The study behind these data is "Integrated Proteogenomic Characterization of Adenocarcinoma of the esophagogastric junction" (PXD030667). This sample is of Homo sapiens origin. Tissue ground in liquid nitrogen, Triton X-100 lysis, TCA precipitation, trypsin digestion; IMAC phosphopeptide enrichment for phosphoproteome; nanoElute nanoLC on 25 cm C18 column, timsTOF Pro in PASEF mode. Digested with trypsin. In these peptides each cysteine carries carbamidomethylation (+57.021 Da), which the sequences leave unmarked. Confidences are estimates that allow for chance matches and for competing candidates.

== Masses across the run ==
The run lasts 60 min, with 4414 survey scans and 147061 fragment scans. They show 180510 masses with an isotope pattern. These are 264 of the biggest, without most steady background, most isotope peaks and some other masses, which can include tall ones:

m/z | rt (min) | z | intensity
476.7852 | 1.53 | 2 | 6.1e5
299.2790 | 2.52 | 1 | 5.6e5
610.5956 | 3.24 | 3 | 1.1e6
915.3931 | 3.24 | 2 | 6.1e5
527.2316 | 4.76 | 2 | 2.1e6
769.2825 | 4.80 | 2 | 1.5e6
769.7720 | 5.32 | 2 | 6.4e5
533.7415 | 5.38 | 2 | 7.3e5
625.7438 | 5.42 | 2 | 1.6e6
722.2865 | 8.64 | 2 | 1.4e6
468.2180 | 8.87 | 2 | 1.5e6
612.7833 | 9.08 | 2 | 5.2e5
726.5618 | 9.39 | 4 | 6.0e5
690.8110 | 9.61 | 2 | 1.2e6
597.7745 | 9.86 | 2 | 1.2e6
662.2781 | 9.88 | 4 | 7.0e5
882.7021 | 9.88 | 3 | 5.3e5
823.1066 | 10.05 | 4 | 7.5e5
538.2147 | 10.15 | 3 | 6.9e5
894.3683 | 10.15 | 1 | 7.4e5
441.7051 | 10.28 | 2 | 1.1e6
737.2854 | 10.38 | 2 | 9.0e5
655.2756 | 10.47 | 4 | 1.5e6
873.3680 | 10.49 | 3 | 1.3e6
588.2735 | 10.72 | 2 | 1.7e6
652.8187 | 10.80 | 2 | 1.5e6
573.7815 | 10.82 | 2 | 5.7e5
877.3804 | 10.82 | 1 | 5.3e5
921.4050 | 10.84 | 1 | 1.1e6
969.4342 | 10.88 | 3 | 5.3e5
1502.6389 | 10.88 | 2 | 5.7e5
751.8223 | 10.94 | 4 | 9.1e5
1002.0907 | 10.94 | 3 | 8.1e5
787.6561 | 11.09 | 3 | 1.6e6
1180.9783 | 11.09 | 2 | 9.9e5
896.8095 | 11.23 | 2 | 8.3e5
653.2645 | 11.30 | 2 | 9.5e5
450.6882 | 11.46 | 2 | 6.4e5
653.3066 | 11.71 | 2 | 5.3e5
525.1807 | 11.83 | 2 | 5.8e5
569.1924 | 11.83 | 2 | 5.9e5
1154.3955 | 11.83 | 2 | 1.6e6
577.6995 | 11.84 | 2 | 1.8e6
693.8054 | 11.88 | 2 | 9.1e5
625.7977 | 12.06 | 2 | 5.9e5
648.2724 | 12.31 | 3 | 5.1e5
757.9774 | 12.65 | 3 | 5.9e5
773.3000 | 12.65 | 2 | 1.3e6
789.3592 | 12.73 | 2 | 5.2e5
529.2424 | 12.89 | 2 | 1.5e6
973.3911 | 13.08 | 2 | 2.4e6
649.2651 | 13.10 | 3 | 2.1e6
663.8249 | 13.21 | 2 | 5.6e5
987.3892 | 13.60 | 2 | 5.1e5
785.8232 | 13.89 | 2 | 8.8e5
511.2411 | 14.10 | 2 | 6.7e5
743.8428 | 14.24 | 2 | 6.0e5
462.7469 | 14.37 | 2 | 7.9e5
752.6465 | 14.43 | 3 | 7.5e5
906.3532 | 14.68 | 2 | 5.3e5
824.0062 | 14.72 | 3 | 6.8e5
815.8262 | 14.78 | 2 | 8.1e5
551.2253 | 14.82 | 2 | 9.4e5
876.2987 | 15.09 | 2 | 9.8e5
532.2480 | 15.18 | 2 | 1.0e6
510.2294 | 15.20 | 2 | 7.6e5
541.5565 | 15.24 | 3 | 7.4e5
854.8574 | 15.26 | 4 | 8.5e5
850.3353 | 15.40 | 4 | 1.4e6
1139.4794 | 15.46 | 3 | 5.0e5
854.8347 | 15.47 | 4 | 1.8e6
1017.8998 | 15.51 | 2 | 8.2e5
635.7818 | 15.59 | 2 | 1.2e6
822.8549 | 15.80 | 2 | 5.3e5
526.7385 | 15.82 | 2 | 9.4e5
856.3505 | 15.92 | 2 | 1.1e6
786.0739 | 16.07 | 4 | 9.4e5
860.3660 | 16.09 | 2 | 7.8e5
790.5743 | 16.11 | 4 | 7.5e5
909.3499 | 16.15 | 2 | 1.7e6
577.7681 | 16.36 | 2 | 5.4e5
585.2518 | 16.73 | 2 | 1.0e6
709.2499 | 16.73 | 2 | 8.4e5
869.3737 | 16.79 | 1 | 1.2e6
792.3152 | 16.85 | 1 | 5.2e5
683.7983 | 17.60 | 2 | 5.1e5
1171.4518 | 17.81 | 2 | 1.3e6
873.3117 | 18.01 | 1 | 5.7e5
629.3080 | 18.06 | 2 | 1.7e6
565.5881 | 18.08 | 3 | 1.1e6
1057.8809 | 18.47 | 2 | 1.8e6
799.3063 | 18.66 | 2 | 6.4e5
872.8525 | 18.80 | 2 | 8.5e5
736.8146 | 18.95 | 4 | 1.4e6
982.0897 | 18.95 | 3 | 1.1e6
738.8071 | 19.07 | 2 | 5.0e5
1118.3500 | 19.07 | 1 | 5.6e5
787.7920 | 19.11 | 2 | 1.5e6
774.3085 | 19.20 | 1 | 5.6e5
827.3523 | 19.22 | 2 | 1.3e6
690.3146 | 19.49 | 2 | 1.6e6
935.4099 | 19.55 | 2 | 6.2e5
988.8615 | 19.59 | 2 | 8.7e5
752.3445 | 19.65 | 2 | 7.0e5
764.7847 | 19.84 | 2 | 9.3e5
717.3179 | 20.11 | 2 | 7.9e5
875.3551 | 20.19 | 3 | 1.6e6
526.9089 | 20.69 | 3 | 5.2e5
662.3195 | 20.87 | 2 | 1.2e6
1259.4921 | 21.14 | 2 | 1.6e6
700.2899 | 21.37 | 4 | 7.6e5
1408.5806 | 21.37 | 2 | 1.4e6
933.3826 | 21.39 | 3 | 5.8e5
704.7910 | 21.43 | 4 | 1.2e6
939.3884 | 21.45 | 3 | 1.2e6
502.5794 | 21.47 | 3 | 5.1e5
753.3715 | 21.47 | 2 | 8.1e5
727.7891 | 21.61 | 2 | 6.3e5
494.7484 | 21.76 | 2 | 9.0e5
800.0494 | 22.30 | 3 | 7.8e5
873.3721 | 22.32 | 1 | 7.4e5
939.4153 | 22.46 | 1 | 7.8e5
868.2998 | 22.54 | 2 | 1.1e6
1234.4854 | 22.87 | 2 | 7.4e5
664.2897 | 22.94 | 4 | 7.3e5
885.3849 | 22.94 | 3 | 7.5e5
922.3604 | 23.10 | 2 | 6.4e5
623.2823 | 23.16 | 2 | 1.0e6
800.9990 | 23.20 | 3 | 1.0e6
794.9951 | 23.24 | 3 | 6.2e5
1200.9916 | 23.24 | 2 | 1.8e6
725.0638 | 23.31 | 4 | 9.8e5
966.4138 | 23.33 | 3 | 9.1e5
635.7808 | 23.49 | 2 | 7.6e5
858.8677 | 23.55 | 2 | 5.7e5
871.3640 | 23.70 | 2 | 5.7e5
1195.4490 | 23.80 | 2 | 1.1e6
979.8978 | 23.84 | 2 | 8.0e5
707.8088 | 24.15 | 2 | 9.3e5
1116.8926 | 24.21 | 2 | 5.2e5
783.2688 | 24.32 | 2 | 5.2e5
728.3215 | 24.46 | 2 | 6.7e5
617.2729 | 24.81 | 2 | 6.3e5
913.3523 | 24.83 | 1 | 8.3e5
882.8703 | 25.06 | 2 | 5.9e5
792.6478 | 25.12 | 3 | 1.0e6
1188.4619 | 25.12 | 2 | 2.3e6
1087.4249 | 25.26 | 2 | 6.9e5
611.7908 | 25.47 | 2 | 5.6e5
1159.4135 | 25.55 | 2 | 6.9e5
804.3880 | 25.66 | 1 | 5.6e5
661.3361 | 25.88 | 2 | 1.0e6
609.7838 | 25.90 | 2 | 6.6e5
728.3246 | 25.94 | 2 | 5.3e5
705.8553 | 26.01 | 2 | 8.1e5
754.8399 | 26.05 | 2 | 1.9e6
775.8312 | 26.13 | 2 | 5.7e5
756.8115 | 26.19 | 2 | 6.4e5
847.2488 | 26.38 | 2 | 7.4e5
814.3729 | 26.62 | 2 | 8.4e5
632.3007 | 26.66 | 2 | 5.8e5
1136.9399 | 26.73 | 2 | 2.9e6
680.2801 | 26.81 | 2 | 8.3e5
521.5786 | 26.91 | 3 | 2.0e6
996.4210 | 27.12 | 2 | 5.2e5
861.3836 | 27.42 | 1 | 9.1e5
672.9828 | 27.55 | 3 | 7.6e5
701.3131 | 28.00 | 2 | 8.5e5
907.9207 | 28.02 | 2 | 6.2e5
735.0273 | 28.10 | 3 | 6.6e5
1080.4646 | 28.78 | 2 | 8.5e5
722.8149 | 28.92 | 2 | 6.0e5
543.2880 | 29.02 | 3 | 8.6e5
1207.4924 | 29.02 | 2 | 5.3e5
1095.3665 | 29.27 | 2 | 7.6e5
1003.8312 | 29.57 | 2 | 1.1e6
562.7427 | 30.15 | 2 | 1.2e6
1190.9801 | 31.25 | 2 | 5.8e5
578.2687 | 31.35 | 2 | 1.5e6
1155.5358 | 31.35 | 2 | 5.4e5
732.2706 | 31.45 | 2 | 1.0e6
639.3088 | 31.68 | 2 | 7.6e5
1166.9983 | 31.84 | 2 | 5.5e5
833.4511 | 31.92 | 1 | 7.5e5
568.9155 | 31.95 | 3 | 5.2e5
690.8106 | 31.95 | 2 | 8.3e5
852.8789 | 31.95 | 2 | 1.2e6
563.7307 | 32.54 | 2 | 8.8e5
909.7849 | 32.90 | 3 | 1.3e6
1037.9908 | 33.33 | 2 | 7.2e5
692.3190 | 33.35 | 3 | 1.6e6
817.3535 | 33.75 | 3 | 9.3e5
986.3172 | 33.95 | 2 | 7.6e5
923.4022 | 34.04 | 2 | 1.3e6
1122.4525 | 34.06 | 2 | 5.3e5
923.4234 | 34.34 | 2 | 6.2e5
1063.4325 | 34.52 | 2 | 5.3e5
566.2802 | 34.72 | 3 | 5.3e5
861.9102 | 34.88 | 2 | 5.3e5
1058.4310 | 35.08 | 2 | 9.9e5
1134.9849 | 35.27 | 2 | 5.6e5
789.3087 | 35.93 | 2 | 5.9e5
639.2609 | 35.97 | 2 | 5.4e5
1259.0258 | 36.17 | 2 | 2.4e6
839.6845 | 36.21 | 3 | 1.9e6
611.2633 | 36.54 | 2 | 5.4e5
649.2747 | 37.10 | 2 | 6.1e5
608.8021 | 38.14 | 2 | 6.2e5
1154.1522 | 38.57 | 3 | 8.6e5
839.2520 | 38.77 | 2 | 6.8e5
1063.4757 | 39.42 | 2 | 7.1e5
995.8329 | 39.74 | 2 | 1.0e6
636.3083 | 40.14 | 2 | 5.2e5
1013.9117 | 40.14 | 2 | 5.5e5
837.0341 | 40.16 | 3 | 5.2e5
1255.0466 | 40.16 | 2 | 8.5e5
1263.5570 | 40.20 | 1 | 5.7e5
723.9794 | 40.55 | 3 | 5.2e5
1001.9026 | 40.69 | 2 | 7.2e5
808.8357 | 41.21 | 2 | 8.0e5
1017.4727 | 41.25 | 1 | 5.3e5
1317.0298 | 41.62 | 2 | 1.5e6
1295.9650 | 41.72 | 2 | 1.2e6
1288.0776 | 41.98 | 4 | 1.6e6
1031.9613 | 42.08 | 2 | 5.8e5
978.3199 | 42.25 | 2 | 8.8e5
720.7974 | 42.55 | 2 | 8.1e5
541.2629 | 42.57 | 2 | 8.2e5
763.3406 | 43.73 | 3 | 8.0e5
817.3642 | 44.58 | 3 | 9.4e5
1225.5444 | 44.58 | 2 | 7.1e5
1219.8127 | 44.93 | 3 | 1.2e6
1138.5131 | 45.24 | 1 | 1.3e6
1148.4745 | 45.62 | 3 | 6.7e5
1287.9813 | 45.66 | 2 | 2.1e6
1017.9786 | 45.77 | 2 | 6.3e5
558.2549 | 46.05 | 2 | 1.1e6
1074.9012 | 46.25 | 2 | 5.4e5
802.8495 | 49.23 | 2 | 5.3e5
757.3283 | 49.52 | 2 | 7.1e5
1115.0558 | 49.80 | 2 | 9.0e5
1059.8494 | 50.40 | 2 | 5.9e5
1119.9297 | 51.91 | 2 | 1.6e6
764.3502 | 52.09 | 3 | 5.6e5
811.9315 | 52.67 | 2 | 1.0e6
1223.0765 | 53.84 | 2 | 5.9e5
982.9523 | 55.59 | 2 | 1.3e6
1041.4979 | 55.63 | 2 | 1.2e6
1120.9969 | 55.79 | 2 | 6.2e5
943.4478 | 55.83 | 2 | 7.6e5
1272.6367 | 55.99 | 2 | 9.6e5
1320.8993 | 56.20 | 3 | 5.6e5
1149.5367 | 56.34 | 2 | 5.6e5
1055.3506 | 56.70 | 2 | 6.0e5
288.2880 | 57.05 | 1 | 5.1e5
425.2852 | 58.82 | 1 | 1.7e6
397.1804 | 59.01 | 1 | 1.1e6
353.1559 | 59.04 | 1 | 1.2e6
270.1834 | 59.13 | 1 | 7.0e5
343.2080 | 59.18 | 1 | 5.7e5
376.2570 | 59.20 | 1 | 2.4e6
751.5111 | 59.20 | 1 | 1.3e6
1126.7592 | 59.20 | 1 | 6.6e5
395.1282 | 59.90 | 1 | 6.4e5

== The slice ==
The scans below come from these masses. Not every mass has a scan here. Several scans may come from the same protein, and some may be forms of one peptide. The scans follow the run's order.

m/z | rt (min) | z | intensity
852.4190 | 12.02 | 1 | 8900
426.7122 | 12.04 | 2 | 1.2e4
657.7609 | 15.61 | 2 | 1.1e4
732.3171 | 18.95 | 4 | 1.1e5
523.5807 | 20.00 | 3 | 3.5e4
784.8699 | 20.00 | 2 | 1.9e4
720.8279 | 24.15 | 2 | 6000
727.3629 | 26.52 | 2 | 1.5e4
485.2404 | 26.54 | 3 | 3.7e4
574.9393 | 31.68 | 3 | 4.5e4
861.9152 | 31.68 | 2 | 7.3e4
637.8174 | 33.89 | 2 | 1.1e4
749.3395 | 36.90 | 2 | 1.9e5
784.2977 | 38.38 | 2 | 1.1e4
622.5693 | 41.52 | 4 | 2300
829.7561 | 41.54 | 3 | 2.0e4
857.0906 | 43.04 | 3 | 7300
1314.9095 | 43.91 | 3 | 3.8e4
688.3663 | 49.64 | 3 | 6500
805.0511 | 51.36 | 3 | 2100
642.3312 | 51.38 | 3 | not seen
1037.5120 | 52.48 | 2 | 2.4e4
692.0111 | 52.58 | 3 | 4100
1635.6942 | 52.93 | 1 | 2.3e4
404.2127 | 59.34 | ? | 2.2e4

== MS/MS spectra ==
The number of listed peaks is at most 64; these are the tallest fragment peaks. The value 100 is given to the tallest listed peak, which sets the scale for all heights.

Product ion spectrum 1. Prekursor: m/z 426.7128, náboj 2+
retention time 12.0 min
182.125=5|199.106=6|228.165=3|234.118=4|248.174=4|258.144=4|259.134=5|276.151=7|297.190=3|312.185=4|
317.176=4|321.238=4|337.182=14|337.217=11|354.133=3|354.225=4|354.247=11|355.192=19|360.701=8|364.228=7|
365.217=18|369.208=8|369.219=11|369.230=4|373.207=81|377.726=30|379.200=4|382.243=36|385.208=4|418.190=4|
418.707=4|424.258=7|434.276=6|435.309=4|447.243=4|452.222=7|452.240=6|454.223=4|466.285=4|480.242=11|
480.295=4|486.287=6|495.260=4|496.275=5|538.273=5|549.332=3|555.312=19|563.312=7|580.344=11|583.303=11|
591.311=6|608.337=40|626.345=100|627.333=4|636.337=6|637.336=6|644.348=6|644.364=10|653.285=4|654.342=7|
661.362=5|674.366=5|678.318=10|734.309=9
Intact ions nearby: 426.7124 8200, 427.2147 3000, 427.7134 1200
Putative peptide: KAS[+79.9663]LPEK [confident]
Fragment assignments: {"b2-H2O": 182.13, "y2-H2O": 258.14, "y2-NH3": 259.13, "y2": 276.15, "y3-H2O": 355.19, "y3": 373.21, "p-H3PO4^2+": 377.73, "b4-H3PO4": 382.24, "y4": 486.29, "y5-H3PO4": 555.31, "b6-H3PO4": 608.34, "y6-H3PO4": 626.35, "y5": 653.29}

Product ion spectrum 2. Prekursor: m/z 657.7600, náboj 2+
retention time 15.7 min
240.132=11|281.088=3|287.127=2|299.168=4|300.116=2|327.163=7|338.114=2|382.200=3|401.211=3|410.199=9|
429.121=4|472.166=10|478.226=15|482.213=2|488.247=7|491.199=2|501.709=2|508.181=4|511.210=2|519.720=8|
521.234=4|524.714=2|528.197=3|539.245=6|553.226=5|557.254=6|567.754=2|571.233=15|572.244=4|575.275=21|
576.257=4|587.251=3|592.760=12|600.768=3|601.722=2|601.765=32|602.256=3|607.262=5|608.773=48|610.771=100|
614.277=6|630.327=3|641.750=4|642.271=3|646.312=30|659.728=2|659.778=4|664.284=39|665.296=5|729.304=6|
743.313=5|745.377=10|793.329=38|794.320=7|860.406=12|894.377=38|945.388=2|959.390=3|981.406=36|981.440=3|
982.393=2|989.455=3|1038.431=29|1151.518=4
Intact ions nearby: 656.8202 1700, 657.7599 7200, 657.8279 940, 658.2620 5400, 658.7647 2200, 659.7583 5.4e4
Putative peptide: AS[+79.9663]SEDVASSPER [possible]; else ASS[+79.9663]EDVASSPER [possible]
Positional isomers that this scan does not fully resolve.
Fragment assignments, assuming the first: {"y3": 401.21, "b5-H3PO4": 472.17, "y4": 488.25, "y5-H2O": 557.25, "b6-H3PO4": 571.23, "y5": 575.28, "p-H3PO4^2+": 608.77, "b7-H3PO4": 642.27, "y6": 646.31, "b8-H3PO4": 729.30, "y7": 745.38, "y8": 860.41, "y9": 989.46}

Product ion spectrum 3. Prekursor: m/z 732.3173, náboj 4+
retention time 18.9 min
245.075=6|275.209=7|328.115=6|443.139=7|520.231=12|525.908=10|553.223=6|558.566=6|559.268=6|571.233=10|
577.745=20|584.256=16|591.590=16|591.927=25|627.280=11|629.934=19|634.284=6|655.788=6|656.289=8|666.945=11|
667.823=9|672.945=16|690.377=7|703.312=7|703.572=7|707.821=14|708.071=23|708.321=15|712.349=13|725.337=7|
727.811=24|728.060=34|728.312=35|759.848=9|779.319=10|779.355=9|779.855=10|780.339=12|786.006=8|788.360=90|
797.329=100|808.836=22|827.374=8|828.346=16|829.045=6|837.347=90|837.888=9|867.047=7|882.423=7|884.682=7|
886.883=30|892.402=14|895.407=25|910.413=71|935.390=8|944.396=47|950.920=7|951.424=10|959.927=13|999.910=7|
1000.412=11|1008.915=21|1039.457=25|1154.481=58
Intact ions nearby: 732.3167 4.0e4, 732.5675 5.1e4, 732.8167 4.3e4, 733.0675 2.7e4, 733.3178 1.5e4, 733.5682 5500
Putative peptide: not identified

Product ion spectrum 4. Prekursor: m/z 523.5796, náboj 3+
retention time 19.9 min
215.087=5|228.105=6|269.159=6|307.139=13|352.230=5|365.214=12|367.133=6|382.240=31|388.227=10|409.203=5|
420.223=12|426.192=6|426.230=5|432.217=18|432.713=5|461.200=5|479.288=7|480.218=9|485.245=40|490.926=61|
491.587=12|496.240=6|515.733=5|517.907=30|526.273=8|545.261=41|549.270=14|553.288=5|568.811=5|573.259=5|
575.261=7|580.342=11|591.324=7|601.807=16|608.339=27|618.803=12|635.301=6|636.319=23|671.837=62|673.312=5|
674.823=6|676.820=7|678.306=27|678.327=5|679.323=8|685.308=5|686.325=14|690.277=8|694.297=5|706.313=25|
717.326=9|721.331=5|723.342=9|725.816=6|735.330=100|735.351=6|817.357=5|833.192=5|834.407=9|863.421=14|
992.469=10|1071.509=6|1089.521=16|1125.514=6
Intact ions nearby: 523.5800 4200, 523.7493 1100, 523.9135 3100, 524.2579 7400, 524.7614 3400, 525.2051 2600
Putative peptide: KAS[+79.9663]LPEKGEEICK [confident]
Fragment assignments: {"b3-H3PO4": 269.16, "y2": 307.14, "b3": 367.13, "b4-H3PO4": 382.24, "y3": 420.22, "y7^2+": 432.22, "b5-H3PO4": 479.29, "b4": 480.22, "p-H3PO4^3+": 490.93, "p-NH3^3+": 517.91, "b10-H3PO4^2+": 526.27, "y9^2+": 545.26, "y4": 549.27, "b10^2+": 575.26, "y10^2+": 601.81, "b6-H3PO4": 608.34, "y11-H3PO4^2+": 636.32, "y12-H3PO4^2+": 671.84, "y5": 678.31, "y11^2+": 685.31, "b6": 706.31, "y6-H2O": 717.33, "y6": 735.33, "b7": 834.41, "y7": 863.42, "y8": 992.47, "y9-H2O": 1071.51, "y9": 1089.52}

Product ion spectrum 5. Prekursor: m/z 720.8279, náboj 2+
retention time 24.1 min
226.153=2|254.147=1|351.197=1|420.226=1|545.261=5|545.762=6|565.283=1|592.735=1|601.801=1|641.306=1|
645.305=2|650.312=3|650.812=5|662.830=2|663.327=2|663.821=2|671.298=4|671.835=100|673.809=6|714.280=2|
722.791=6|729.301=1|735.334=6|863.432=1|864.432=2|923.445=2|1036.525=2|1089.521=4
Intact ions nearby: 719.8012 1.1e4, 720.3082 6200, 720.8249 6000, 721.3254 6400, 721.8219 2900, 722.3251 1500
Relative to scan 4, the neutral mass is about 128.08 Da lighter. Shared peaks include that scan's y3, y6, y7, y9, y9^2+ and y10^2+.
Putative peptide: AS[+79.9663]LPEKGEEICK [confident]
Fragment assignments: {"b3-H3PO4": 254.15, "b4-H3PO4": 351.20, "y3": 420.23, "y9^2+": 545.26, "y9^2+ 13C": 545.76, "y10^2+": 601.80, "p-H3PO4^2+": 671.84, "y6": 735.33, "y7": 863.43, "b9-H3PO4": 923.45, "b10-H3PO4": 1036.53, "y9": 1089.52}

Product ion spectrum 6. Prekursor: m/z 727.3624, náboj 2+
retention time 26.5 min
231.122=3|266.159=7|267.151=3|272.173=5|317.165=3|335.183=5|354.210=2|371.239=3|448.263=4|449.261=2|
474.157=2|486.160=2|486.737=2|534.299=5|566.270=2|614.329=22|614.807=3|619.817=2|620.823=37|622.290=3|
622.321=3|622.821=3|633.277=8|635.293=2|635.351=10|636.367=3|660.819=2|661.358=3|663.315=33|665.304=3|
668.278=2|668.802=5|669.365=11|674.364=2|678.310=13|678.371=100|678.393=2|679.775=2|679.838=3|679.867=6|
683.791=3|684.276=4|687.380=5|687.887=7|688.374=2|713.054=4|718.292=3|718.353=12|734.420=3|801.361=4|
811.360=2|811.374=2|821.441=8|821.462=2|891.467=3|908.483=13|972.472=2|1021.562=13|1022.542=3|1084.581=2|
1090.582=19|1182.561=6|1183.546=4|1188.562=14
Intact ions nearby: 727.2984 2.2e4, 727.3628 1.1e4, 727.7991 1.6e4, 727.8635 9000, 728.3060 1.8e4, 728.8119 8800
Putative peptide: KHS[+79.9663]LSSVTYVPR [confident]
Fragment assignments: {"b2": 266.16, "y2": 272.17, "b3-H3PO4": 335.18, "y3-NH3": 354.21, "y3": 371.24, "b4-H3PO4": 448.26, "y4": 534.30, "y11-H3PO4^2+": 614.33, "b6-H3PO4": 622.32, "b5": 633.28, "y5": 635.35, "y11^2+": 663.32, "p-H3PO4^2+": 678.37, "p-H2O^2+": 718.35, "y6": 734.42, "b7-H2O": 801.36, "y7": 821.44, "y8-NH3": 891.47, "y8": 908.48, "y9": 1021.56, "b10-H3PO4": 1084.58, "y10-H3PO4": 1090.58, "b10": 1182.56, "y10": 1188.56}

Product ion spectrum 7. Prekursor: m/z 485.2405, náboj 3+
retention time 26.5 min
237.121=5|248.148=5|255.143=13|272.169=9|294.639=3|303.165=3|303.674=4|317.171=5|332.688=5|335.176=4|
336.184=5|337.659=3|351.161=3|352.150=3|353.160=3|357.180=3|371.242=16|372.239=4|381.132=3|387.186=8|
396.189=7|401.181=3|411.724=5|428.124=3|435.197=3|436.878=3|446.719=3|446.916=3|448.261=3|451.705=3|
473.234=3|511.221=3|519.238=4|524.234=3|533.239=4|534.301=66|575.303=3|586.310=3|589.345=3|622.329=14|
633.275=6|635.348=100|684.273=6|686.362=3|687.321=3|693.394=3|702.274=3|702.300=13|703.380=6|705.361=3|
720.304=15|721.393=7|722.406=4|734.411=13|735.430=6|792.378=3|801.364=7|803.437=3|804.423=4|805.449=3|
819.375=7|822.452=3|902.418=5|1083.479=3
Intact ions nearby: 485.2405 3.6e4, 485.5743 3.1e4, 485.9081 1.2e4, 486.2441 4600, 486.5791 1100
The same neutral mass as scan 6, in a different charge state and at about the same time. The peaks in common include scan 6's b5, y2, y3, y4, y5 and y6.
Putative peptide: KHS[+79.9663]LSSVTYVPR [probable]; else KHSLS[+79.9663]SVTYVPR [unlikely]
Positional isomers that this scan does not fully resolve.
Fragment assignments, assuming the first: {"b2-H2O": 248.15, "y2-NH3": 255.14, "y2": 272.17, "b3-H3PO4": 335.18, "b6-NH3^2+": 352.15, "y3": 371.24, "b7-H2O^2+": 401.18, "b8-H3PO4^2+": 411.72, "b4-H3PO4": 448.26, "b8-H2O^2+": 451.71, "b9-H2O^2+": 533.24, "y4": 534.30, "b6-H3PO4": 622.33, "b5": 633.28, "y5": 635.35, "b6-H2O": 702.30, "b6": 720.30, "b7-H3PO4": 721.39, "y6": 734.41, "b7-H2O": 801.36, "y7-H2O": 803.44, "y7-NH3": 804.42, "b7": 819.38, "b8-H3PO4": 822.45, "b8-H2O": 902.42, "b9": 1083.48}

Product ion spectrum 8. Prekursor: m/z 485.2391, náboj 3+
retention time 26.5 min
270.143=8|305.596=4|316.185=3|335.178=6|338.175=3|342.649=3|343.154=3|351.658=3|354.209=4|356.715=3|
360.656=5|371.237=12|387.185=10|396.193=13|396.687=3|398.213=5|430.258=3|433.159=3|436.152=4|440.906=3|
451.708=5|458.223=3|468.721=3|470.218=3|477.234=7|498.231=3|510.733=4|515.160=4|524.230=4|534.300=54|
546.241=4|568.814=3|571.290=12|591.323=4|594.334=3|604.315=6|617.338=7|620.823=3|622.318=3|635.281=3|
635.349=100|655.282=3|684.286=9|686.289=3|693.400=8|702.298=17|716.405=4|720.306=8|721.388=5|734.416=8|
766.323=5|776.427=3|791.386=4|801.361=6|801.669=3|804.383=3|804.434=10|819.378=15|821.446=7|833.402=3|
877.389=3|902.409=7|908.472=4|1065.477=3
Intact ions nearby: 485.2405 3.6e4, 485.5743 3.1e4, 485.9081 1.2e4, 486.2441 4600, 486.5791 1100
Same precursor as scan 7 and at about the same time. The peaks in common include that scan's b6, b7, y3, y4, y5 and y6.
Putative peptide: KHS[+79.9663]LSSVTYVPR [confident]
Fragment assignments: {"b3-H3PO4": 335.18, "y3-NH3": 354.21, "b6^2+": 360.66, "y3": 371.24, "b3": 433.16, "b8-H2O^2+": 451.71, "y4": 534.30, "b4": 546.24, "b11-H3PO4^2+": 591.32, "y5-H2O": 617.34, "y5": 635.35, "b6-H2O": 702.30, "y6-H2O": 716.41, "b6": 720.31, "b7-H3PO4": 721.39, "y6": 734.42, "b7-H2O": 801.36, "b7": 819.38, "y7": 821.45, "b8-H2O": 902.41, "y8": 908.47, "b9-H2O": 1065.48}

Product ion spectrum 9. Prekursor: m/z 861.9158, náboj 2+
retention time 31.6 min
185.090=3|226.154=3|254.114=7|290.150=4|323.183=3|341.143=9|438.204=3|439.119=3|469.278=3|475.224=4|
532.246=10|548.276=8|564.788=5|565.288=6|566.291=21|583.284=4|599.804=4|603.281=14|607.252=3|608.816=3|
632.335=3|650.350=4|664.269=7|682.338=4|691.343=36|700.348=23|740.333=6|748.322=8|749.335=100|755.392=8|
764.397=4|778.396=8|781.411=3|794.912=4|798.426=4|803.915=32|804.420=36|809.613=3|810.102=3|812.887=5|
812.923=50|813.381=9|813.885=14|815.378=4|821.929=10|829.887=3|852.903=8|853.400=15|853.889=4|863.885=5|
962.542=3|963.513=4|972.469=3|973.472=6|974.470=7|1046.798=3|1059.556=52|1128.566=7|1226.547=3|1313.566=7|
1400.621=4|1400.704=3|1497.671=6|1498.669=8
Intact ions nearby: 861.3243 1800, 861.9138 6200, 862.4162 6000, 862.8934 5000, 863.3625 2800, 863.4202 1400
Putative peptide: PKPSSS[+79.9663]PVIFAGGQDR [confident]
Fragment assignments: {"int. PS": 185.09, "b2": 226.15, "y2": 290.15, "int. PSSS[+79.9663]": 439.12, "y4": 475.22, "y5": 532.25, "y11-H3PO4^2+": 564.79, "y11-H3PO4^2+ 13C": 565.29, "b6-H3PO4": 566.29, "y6": 603.28, "b6": 664.27, "y14-H3PO4^2+": 700.35, "y14-H2O^2+": 740.33, "y14^2+": 749.34, "y15-H3PO4^2+": 764.40, "p-H3PO4^2+": 812.92, "y15^2+": 813.38, "y15^2+ 13C": 813.89, "p-H2O^2+": 852.90, "p-NH3^2+": 853.40, "b9": 973.47, "b9 13C": 974.47, "y10": 1059.56, "y11-H3PO4": 1128.57, "y11": 1226.55, "y12": 1313.57, "y13": 1400.62, "y14": 1497.67, "y14 13C": 1498.67}

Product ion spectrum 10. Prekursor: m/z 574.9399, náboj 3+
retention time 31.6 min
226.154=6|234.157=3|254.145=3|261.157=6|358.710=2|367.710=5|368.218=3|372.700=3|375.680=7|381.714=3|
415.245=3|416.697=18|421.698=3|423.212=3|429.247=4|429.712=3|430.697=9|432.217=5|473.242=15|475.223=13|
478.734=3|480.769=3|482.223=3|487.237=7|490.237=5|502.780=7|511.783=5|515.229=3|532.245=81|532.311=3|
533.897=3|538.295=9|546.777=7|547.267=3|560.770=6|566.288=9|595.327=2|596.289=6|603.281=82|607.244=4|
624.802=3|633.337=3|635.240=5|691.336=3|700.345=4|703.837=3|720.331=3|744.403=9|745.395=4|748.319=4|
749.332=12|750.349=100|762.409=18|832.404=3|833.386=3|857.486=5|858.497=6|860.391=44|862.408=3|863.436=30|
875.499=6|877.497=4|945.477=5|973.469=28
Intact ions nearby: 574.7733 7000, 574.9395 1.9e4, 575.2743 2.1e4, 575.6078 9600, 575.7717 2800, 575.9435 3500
The same neutral mass as scan 9, in a different charge state and at about the same time. The peaks in common include that scan's b2, b9, y4, y5, y6 and y14^2+.
Putative peptide: PKPSSS[+79.9663]PVIFAGGQDR [possible]; else PKPSS[+79.9663]SPVIFAGGQDR [unlikely]; else PKPS[+79.9663]SSPVIFAGGQDR [unlikely]
Positional isomers that this scan does not fully resolve.
Fragment assignments, assuming the first: {"b2": 226.15, "int. IF": 261.16, "y7^2+": 375.68, "b8-H3PO4^2+": 381.71, "b8-H2O^2+": 421.70, "y8-H2O^2+": 423.21, "b8^2+": 430.70, "y8^2+": 432.22, "y9-NH3^2+": 473.24, "y4": 475.22, "b9-NH3^2+": 478.73, "b9^2+": 487.24, "b10-H3PO4^2+": 511.78, "y5-NH3": 515.23, "y5": 532.25, "b10^2+": 560.77, "b6-H3PO4": 566.29, "b11^2+": 596.29, "y6": 603.28, "b12^2+": 624.80, "int. PSSS[+79.9663]PV": 635.24, "y14-H3PO4^2+": 700.35, "y14^2+": 749.33, "y7": 750.35, "b8-H3PO4": 762.41, "b8": 860.39, "y8": 863.44, "b9-H3PO4": 875.50, "y9-NH3": 945.48, "b9": 973.47}

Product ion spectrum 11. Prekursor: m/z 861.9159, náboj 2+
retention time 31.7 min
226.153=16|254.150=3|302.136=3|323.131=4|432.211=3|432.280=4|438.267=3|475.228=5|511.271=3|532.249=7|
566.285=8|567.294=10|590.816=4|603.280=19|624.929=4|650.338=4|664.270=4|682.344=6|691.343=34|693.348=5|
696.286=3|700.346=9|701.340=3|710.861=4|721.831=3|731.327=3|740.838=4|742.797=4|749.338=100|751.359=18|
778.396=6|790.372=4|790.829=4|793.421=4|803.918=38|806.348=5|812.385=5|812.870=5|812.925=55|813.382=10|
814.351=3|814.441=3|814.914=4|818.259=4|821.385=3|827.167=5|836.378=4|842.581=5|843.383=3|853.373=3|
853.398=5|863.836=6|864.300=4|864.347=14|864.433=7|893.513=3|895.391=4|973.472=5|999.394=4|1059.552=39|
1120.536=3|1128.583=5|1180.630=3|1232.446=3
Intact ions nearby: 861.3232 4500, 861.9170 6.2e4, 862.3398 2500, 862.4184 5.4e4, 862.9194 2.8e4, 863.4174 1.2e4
Same precursor as scan 9 and at about the same time. Shared peaks include scan 9's b6, b9, y4, y5, y6, y10, y14^2+ and y15^2+.
Putative peptide: PKPSSS[+79.9663]PVIFAGGQDR [likely]; else PKPS[+79.9663]SSPVIFAGGQDR [unlikely]
Positional isomers that this scan does not fully resolve.
Fragment assignments, assuming the first: {"b2": 226.15, "y4": 475.23, "y5": 532.25, "b6-H3PO4": 566.29, "y6": 603.28, "b6": 664.27, "y14-H3PO4^2+": 700.35, "y14^2+": 749.34, "p-H3PO4^2+": 812.93, "y15^2+": 813.38, "p-NH3^2+": 853.40, "b9": 973.47, "y10": 1059.55, "b10": 1120.54, "y11-H3PO4": 1128.58}

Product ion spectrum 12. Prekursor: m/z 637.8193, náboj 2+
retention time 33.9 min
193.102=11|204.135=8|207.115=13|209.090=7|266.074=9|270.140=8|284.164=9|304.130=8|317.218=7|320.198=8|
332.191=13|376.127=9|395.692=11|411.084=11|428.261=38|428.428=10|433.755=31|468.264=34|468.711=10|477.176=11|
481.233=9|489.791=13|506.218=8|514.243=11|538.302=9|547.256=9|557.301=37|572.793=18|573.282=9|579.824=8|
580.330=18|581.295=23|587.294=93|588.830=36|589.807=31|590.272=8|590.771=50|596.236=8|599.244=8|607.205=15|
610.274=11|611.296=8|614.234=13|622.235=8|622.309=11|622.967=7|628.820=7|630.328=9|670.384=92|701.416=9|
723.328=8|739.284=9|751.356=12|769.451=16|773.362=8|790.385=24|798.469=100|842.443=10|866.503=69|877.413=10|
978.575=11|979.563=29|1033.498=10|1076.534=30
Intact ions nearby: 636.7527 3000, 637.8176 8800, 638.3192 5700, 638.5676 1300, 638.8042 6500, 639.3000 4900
Putative peptide: TPPT[+79.9663]PPSSIVAK [probable]
Fragment assignments: {"y3": 317.22, "int. PPT[+79.9663]": 376.13, "b4": 477.18, "y9-H2O^2+": 481.23, "y10-H3PO4^2+": 489.79, "y11-H3PO4^2+": 538.30, "y11^2+": 587.29, "p-H3PO4^2+": 588.83, "p-H2O^2+": 628.82, "y7": 701.42, "y8": 798.47, "y10": 1076.53}

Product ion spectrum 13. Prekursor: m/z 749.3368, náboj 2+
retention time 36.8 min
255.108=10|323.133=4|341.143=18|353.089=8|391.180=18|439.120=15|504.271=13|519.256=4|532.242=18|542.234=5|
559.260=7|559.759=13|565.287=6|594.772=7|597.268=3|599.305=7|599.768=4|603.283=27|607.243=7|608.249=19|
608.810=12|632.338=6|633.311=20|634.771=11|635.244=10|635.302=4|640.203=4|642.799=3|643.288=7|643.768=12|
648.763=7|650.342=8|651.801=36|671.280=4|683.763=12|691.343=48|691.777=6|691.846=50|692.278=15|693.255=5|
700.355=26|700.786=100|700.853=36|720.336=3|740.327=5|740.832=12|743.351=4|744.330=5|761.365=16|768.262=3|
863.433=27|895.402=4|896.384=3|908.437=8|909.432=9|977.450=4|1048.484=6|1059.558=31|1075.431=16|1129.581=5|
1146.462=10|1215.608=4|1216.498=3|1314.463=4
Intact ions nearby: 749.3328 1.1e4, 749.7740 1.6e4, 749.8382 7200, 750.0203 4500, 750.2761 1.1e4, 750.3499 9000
Putative peptide: PSSS[+79.9663]PVIFAGGQDR [possible]; else PS[+79.9663]SSPVIFAGGQDR [unlikely]; else PSS[+79.9663]SPVIFAGGQDR [unlikely]
Positional isomers that this scan does not fully resolve.
Fragment assignments, assuming the first: {"b4-H3PO4": 341.14, "b4": 439.12, "y5": 532.24, "y6": 603.28, "a6": 607.24, "b6": 635.24, "b7-H3PO4": 650.34, "p-H3PO4^2+": 700.36, "p-H3PO4^2+ 13C": 700.85, "p-H2O^2+": 740.33, "p-NH3^2+": 740.83, "y8": 863.43, "b8": 895.40, "y10": 1059.56, "y12-H3PO4": 1215.61}

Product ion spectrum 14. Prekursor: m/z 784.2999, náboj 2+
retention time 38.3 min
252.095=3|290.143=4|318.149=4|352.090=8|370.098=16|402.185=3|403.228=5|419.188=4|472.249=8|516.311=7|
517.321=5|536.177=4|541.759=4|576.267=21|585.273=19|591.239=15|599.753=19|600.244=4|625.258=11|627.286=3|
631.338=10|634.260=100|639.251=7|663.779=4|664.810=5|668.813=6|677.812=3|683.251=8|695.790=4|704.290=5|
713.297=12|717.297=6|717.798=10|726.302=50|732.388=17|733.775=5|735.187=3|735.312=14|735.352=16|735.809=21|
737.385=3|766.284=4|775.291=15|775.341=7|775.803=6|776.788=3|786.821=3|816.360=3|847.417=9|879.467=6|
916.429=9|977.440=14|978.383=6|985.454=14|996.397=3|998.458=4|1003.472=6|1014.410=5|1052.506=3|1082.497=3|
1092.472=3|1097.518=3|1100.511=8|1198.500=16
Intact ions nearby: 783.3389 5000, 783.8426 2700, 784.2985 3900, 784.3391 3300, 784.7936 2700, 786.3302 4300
Putative peptide: TTS[+79.9663]PSS[+79.9663]DTDLLDR [probable]
Fragment assignments: {"y2": 290.14, "b3-H2O": 352.09, "b3": 370.10, "y3": 403.23, "y4": 516.31, "b5-H2O": 536.18, "y10-NH3^2+": 591.24, "y10^2+": 599.75, "y5": 631.34, "y11-H3PO4^2+": 634.26, "y11^2+": 683.25, "y6": 732.39, "y12^2+": 733.78, "p-H3PO4^2+": 735.31, "p-H3PO4^2+ 13C": 735.81, "p-H2O^2+": 775.29, "y7": 847.42, "y8-H3PO4": 916.43, "y8-H2O": 996.40, "y9-H3PO4": 1003.47, "y8": 1014.41, "y10-H3PO4": 1100.51, "y10": 1198.50}

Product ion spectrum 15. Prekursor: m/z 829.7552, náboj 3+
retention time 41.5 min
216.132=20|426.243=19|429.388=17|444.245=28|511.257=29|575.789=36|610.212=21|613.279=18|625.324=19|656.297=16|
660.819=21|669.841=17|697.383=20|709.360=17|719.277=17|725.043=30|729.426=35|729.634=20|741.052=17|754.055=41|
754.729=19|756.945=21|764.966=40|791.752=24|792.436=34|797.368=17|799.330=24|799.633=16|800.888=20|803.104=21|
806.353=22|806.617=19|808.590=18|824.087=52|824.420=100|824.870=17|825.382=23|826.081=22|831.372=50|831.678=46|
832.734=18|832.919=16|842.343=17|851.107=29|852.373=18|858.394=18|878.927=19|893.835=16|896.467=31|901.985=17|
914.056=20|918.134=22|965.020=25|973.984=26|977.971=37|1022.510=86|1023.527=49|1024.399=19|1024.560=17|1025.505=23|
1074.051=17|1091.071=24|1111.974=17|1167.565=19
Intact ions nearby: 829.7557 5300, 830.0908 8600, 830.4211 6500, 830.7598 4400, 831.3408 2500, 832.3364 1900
Putative peptide: EVSKPVGGAEGVEVPRS[+79.9663]PVLLCK [probable]
Fragment assignments: {"b4": 444.25, "b14^2+": 669.84, "b7": 697.38, "b15-H2O^2+": 709.36, "y6": 729.43, "p-NH3^3+": 824.09, "p-NH3^3+ 13C": 824.42, "y18^2+": 973.98, "b19^2+": 977.97, "y19^2+": 1022.51, "b20-H2O^2+": 1025.51, "b21^2+": 1091.07}

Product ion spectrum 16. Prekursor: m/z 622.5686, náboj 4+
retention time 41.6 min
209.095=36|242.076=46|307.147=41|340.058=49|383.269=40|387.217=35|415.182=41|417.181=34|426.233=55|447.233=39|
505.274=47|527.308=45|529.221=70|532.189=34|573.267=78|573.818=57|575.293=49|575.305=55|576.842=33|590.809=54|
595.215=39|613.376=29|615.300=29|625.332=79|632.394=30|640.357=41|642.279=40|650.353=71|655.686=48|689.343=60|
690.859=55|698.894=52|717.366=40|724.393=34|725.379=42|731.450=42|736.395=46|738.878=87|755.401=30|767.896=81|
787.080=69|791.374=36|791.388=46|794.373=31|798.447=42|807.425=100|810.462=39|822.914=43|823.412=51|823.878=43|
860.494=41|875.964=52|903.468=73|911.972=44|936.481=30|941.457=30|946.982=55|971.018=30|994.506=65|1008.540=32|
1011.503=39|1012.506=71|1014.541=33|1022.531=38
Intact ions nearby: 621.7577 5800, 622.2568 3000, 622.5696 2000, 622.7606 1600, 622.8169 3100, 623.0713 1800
Putative peptide: EVSKPVGGAEGVEVPRS[+79.9663]PVLLCK [probable]
Fragment assignments: {"y2": 307.15, "int. EGVE": 415.18, "b4-H2O": 426.23, "y9^2+": 575.29, "b6": 640.36, "y11^2+": 689.34, "b8-H2O": 736.40, "y12^2+": 738.88, "y7-H3PO4": 798.45, "b9-H2O": 807.43, "y14-H2O^2+": 822.91, "y14-NH3^2+": 823.41, "b10-H2O": 936.48, "b11": 1011.50, "y19^2+": 1022.53}

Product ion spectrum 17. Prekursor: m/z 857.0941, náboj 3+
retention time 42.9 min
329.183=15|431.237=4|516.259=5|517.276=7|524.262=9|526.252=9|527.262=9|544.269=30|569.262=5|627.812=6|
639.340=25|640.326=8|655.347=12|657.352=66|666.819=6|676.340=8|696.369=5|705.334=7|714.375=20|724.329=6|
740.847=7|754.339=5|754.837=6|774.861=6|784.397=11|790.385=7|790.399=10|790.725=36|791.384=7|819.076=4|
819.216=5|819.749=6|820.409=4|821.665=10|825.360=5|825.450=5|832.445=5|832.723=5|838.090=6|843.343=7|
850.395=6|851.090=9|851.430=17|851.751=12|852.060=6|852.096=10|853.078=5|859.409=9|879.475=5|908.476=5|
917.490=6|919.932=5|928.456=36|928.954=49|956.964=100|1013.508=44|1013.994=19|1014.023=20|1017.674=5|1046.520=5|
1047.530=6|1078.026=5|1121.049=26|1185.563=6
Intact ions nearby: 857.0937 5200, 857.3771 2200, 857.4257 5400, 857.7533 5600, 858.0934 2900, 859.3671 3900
Putative peptide: TVQSQIGPPLTDSRPLGS[+79.9663]PPNATR [probable]
Fragment assignments: {"b3": 329.18, "b5-H2O": 526.25, "b5": 544.27, "b6-H2O": 639.34, "b6-NH3": 640.33, "y6": 655.35, "b6": 657.35, "y12^2+": 666.82, "b7-H2O": 696.37, "b7": 714.38, "y13^2+": 724.33, "y14^2+": 774.86, "y22^3+": 790.39, "p-H2O^3+": 851.09, "p-NH3^3+": 851.43, "y17-H3PO4^2+": 879.48, "b9": 908.48, "y17-NH3^2+": 919.93, "y17^2+": 928.46, "y17^2+ 13C": 928.95, "y18^2+": 956.96, "y19^2+": 1013.51, "b20-NH3^2+": 1046.52, "y21^2+": 1121.05}

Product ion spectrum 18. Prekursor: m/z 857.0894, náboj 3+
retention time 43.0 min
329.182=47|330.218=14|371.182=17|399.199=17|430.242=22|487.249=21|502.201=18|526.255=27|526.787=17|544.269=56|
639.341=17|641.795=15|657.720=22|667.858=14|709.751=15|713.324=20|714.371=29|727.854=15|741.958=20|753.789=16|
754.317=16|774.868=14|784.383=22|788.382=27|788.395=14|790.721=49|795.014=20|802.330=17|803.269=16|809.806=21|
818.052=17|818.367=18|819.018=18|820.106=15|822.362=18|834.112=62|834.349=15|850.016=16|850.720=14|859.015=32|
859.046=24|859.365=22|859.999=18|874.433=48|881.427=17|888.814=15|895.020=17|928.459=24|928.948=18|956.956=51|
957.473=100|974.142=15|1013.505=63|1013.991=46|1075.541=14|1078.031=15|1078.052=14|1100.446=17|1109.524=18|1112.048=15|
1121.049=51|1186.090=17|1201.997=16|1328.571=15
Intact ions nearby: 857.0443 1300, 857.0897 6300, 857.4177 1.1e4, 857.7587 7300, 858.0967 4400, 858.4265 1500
Same precursor as scan 17 and at about the same time. The peaks in common include scan 17's b3, b5, b7, y14^2+, y17^2+, y18^2+, y19^2+ and y21^2+.
Putative peptide: TVQSQIGPPLTDSRPLGS[+79.9663]PPNATR [likely]
Fragment assignments: {"b3": 329.18, "b5-H2O": 526.26, "b5": 544.27, "b6-H2O": 639.34, "b7": 714.37, "y14^2+": 774.87, "y7": 822.36, "y17^2+": 928.46, "y18^2+": 956.96, "y19^2+": 1013.51, "b21^2+": 1112.05, "y21^2+": 1121.05}

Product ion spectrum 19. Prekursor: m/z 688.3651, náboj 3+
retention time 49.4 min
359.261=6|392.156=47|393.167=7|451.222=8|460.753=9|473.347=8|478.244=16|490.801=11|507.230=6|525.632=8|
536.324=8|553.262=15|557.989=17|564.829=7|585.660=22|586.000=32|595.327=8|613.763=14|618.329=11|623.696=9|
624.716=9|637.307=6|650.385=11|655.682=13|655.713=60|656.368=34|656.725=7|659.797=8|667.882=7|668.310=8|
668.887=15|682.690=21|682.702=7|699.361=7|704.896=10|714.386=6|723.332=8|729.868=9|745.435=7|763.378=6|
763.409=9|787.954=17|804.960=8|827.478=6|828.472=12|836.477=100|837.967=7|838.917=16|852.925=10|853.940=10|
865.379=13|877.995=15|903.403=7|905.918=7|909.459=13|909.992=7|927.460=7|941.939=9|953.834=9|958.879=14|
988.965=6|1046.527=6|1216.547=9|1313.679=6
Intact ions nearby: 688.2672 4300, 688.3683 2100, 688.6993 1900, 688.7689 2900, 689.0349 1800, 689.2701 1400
Putative peptide: PLT[+79.9663]PPAAGGLQNHTVGIIVK [unlikely]
Fragment assignments: {"y3": 359.26, "b3": 392.16, "y9^2+": 490.80, "y17^3+": 557.99, "y18^3+": 618.33, "p-H3PO4^3+": 655.71, "p-NH3^3+": 682.70, "y16^2+": 787.95, "y17-H2O^2+": 827.48, "y17^2+": 836.48, "b17^2+": 852.93, "y18-H3PO4^2+": 878.00, "b18^2+": 909.46}

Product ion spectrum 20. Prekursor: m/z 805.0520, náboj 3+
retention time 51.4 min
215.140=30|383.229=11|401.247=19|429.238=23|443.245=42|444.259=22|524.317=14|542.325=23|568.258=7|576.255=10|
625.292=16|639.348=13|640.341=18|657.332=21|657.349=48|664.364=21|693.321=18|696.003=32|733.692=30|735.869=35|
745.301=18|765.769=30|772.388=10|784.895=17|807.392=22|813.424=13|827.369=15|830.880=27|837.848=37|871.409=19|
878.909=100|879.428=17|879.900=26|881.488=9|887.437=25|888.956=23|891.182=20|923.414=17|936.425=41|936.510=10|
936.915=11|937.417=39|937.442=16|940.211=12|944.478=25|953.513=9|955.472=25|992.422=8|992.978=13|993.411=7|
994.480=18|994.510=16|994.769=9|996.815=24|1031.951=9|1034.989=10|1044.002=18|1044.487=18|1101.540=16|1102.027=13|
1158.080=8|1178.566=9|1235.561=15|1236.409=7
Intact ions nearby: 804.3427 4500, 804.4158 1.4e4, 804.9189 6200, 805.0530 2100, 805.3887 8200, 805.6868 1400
Putative peptide: VDLTLDPDTAHPALMLS[+79.9663]PDRR [likely]; else VDLTLDPDT[+79.9663]AHPALMLSPDRR [unlikely]
Positional isomers that this scan does not fully resolve.
Fragment assignments, assuming the first: {"b4": 429.24, "b5-H2O": 524.32, "b5": 542.33, "b6-H2O": 639.35, "b6": 657.35, "y18^3+": 696.00, "y19^3+": 733.69, "p-H3PO4^3+": 772.39, "y15^2+": 878.91, "y16-H3PO4^2+": 887.44, "y16^2+": 936.43, "y7-NH3": 937.42, "y17^2+": 992.98, "y18-H3PO4^2+": 994.51, "y18-NH3^2+": 1034.99, "b11": 1178.57}

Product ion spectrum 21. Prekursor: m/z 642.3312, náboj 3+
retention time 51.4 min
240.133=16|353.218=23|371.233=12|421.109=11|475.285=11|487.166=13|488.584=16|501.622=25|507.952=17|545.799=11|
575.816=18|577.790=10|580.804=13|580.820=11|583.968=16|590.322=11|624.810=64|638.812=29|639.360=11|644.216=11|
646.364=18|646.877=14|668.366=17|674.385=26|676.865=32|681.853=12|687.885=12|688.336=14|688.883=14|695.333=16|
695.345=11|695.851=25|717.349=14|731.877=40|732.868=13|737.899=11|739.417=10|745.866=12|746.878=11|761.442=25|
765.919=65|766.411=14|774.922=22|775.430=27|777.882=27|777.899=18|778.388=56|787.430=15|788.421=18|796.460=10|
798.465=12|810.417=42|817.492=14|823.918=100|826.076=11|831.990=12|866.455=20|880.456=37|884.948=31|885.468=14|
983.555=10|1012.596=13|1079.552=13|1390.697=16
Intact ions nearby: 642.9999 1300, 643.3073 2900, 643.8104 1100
Putative peptide: GVTIPYRPKPSSS[+79.9663]PVIF [possible]; else GVTIPYRPKPS[+79.9663]SSPVIF [unlikely]; else GVTIPYRPKPSS[+79.9663]SPVIF [unlikely]
Positional isomers that this scan does not fully resolve.
Fragment assignments, assuming the first: {"b3-H2O": 240.13, "b4-H2O": 353.22, "b4": 371.23, "y4": 475.29, "b11-NH3^2+": 590.32, "y11-H2O^2+": 638.81, "b13-H3PO4^2+": 676.87, "b13-NH3^2+": 717.35, "int. PYRPKP": 739.42, "b15-H3PO4^2+": 774.92, "b15-H3PO4^2+ 13C": 775.43, "y13^2+": 777.88, "b7": 787.43, "b15^2+": 823.92, "b16^2+": 880.46, "y15^2+": 884.95, "b9": 1012.60}

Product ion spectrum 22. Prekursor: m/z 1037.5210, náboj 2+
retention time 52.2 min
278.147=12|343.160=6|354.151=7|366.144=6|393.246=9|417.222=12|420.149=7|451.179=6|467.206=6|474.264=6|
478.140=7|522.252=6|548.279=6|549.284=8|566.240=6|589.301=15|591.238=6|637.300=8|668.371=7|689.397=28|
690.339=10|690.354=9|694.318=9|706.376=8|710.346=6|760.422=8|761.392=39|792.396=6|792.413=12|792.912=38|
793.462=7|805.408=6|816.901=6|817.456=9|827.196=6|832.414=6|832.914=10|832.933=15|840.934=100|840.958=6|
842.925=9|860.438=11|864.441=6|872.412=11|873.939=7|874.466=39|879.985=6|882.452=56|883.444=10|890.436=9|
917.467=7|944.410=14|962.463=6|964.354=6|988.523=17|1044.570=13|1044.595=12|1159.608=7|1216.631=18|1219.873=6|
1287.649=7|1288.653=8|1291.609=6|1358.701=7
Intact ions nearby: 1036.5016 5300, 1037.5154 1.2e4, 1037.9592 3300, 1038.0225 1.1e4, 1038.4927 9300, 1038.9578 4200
Putative peptide: VLT[+79.9663]PPQAAGDGILATTANQR [confident]
Fragment assignments: {"int. GDGI": 343.16, "b4-H3PO4": 393.25, "y3": 417.22, "y5": 589.30, "b7-H3PO4": 689.40, "y6": 690.35, "b8-H3PO4": 760.42, "y7": 761.39, "y16^2+": 792.41, "b9-H3PO4": 817.46, "y17-NH3^2+": 832.41, "y17-NH3^2+ 13C": 832.91, "y17^2+": 840.93, "y8": 874.47, "y18-H3PO4^2+": 882.45, "p-H3PO4^2+": 988.52, "y10": 1044.57, "y11": 1159.61, "y12": 1216.63, "y13": 1287.65, "y13 13C": 1288.65, "y14": 1358.70}

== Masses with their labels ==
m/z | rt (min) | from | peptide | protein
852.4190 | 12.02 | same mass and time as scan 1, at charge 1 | KAS[+79.9663]LPEK | CYSLTR1
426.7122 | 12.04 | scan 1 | KAS[+79.9663]LPEK | CYSLTR1
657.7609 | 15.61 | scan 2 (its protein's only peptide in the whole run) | AS[+79.9663]SEDVASSPER (site uncertain) | LRMDA (rests on one peptide)
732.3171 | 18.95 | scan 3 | unassigned | -
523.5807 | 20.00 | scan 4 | KAS[+79.9663]LPEKGEEICK | CYSLTR1
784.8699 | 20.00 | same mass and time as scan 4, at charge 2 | KAS[+79.9663]LPEKGEEICK | CYSLTR1
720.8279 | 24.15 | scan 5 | AS[+79.9663]LPEKGEEICK | CYSLTR1
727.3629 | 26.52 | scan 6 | KHS[+79.9663]LSSVTYVPR | CYSLTR1
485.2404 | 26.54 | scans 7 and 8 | KHS[+79.9663]LSSVTYVPR | CYSLTR1
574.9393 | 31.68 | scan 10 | PKPSSS[+79.9663]PVIFAGGQDR (site uncertain) | PCBP2
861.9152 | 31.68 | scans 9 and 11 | PKPSSS[+79.9663]PVIFAGGQDR | PCBP2
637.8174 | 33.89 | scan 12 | TPPT[+79.9663]PPSSIVAK | PHF12
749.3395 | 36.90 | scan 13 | PSSS[+79.9663]PVIFAGGQDR (only a guess) | PCBP2, if the peptide is right
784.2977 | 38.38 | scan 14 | TTS[+79.9663]PSS[+79.9663]DTDLLDR | PHF12
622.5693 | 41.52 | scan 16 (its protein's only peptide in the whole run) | EVSKPVGGAEGVEVPRS[+79.9663]PVLLCK | AFAP1L1 (rests on one peptide)
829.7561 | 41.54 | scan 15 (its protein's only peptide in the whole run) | EVSKPVGGAEGVEVPRS[+79.9663]PVLLCK | AFAP1L1 (rests on one peptide)
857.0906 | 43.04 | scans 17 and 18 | TVQSQIGPPLTDSRPLGS[+79.9663]PPNATR | PHF12
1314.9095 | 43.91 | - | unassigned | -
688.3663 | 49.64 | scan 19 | PLT[+79.9663]PPAAGGLQNHTVGIIVK (only a guess) | PHF12, if the peptide is right
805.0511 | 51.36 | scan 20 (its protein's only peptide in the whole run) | VDLTLDPDTAHPALMLS[+79.9663]PDRR (site uncertain) | TRIM41 (rests on one peptide)
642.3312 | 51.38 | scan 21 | GVTIPYRPKPSSS[+79.9663]PVIF (site uncertain) | PCBP2
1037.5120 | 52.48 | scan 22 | VLT[+79.9663]PPQAAGDGILATTANQR | PHF12
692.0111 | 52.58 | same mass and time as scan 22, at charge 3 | VLT[+79.9663]PPQAAGDGILATTANQR | PHF12
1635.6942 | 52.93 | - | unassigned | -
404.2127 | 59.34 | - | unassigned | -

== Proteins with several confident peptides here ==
- Scans 1, 4, 5, 6, 7 and 8: 4 peptides of Cysteinyl leukotriene receptor 1 (CYSLTR1, Q9Y271). These scans cover residues 311-322 and 324-336 of its 337 residues.
- Scans 9, 10 and 21: 2 peptides of Poly(rC)-binding protein 2 (PCBP2, Q15366). These scans cover residues 177-199 of its 365 residues. Scans 11 and 13 may belong here too.
- Scans 12, 14, 17 and 22: 4 peptides of PHD finger protein 12 (PHF12, Q96QT6). These scans cover residues 129-141, 645-688 and 877-888 of its 1004 residues. Scans 18 and 19 may belong here too.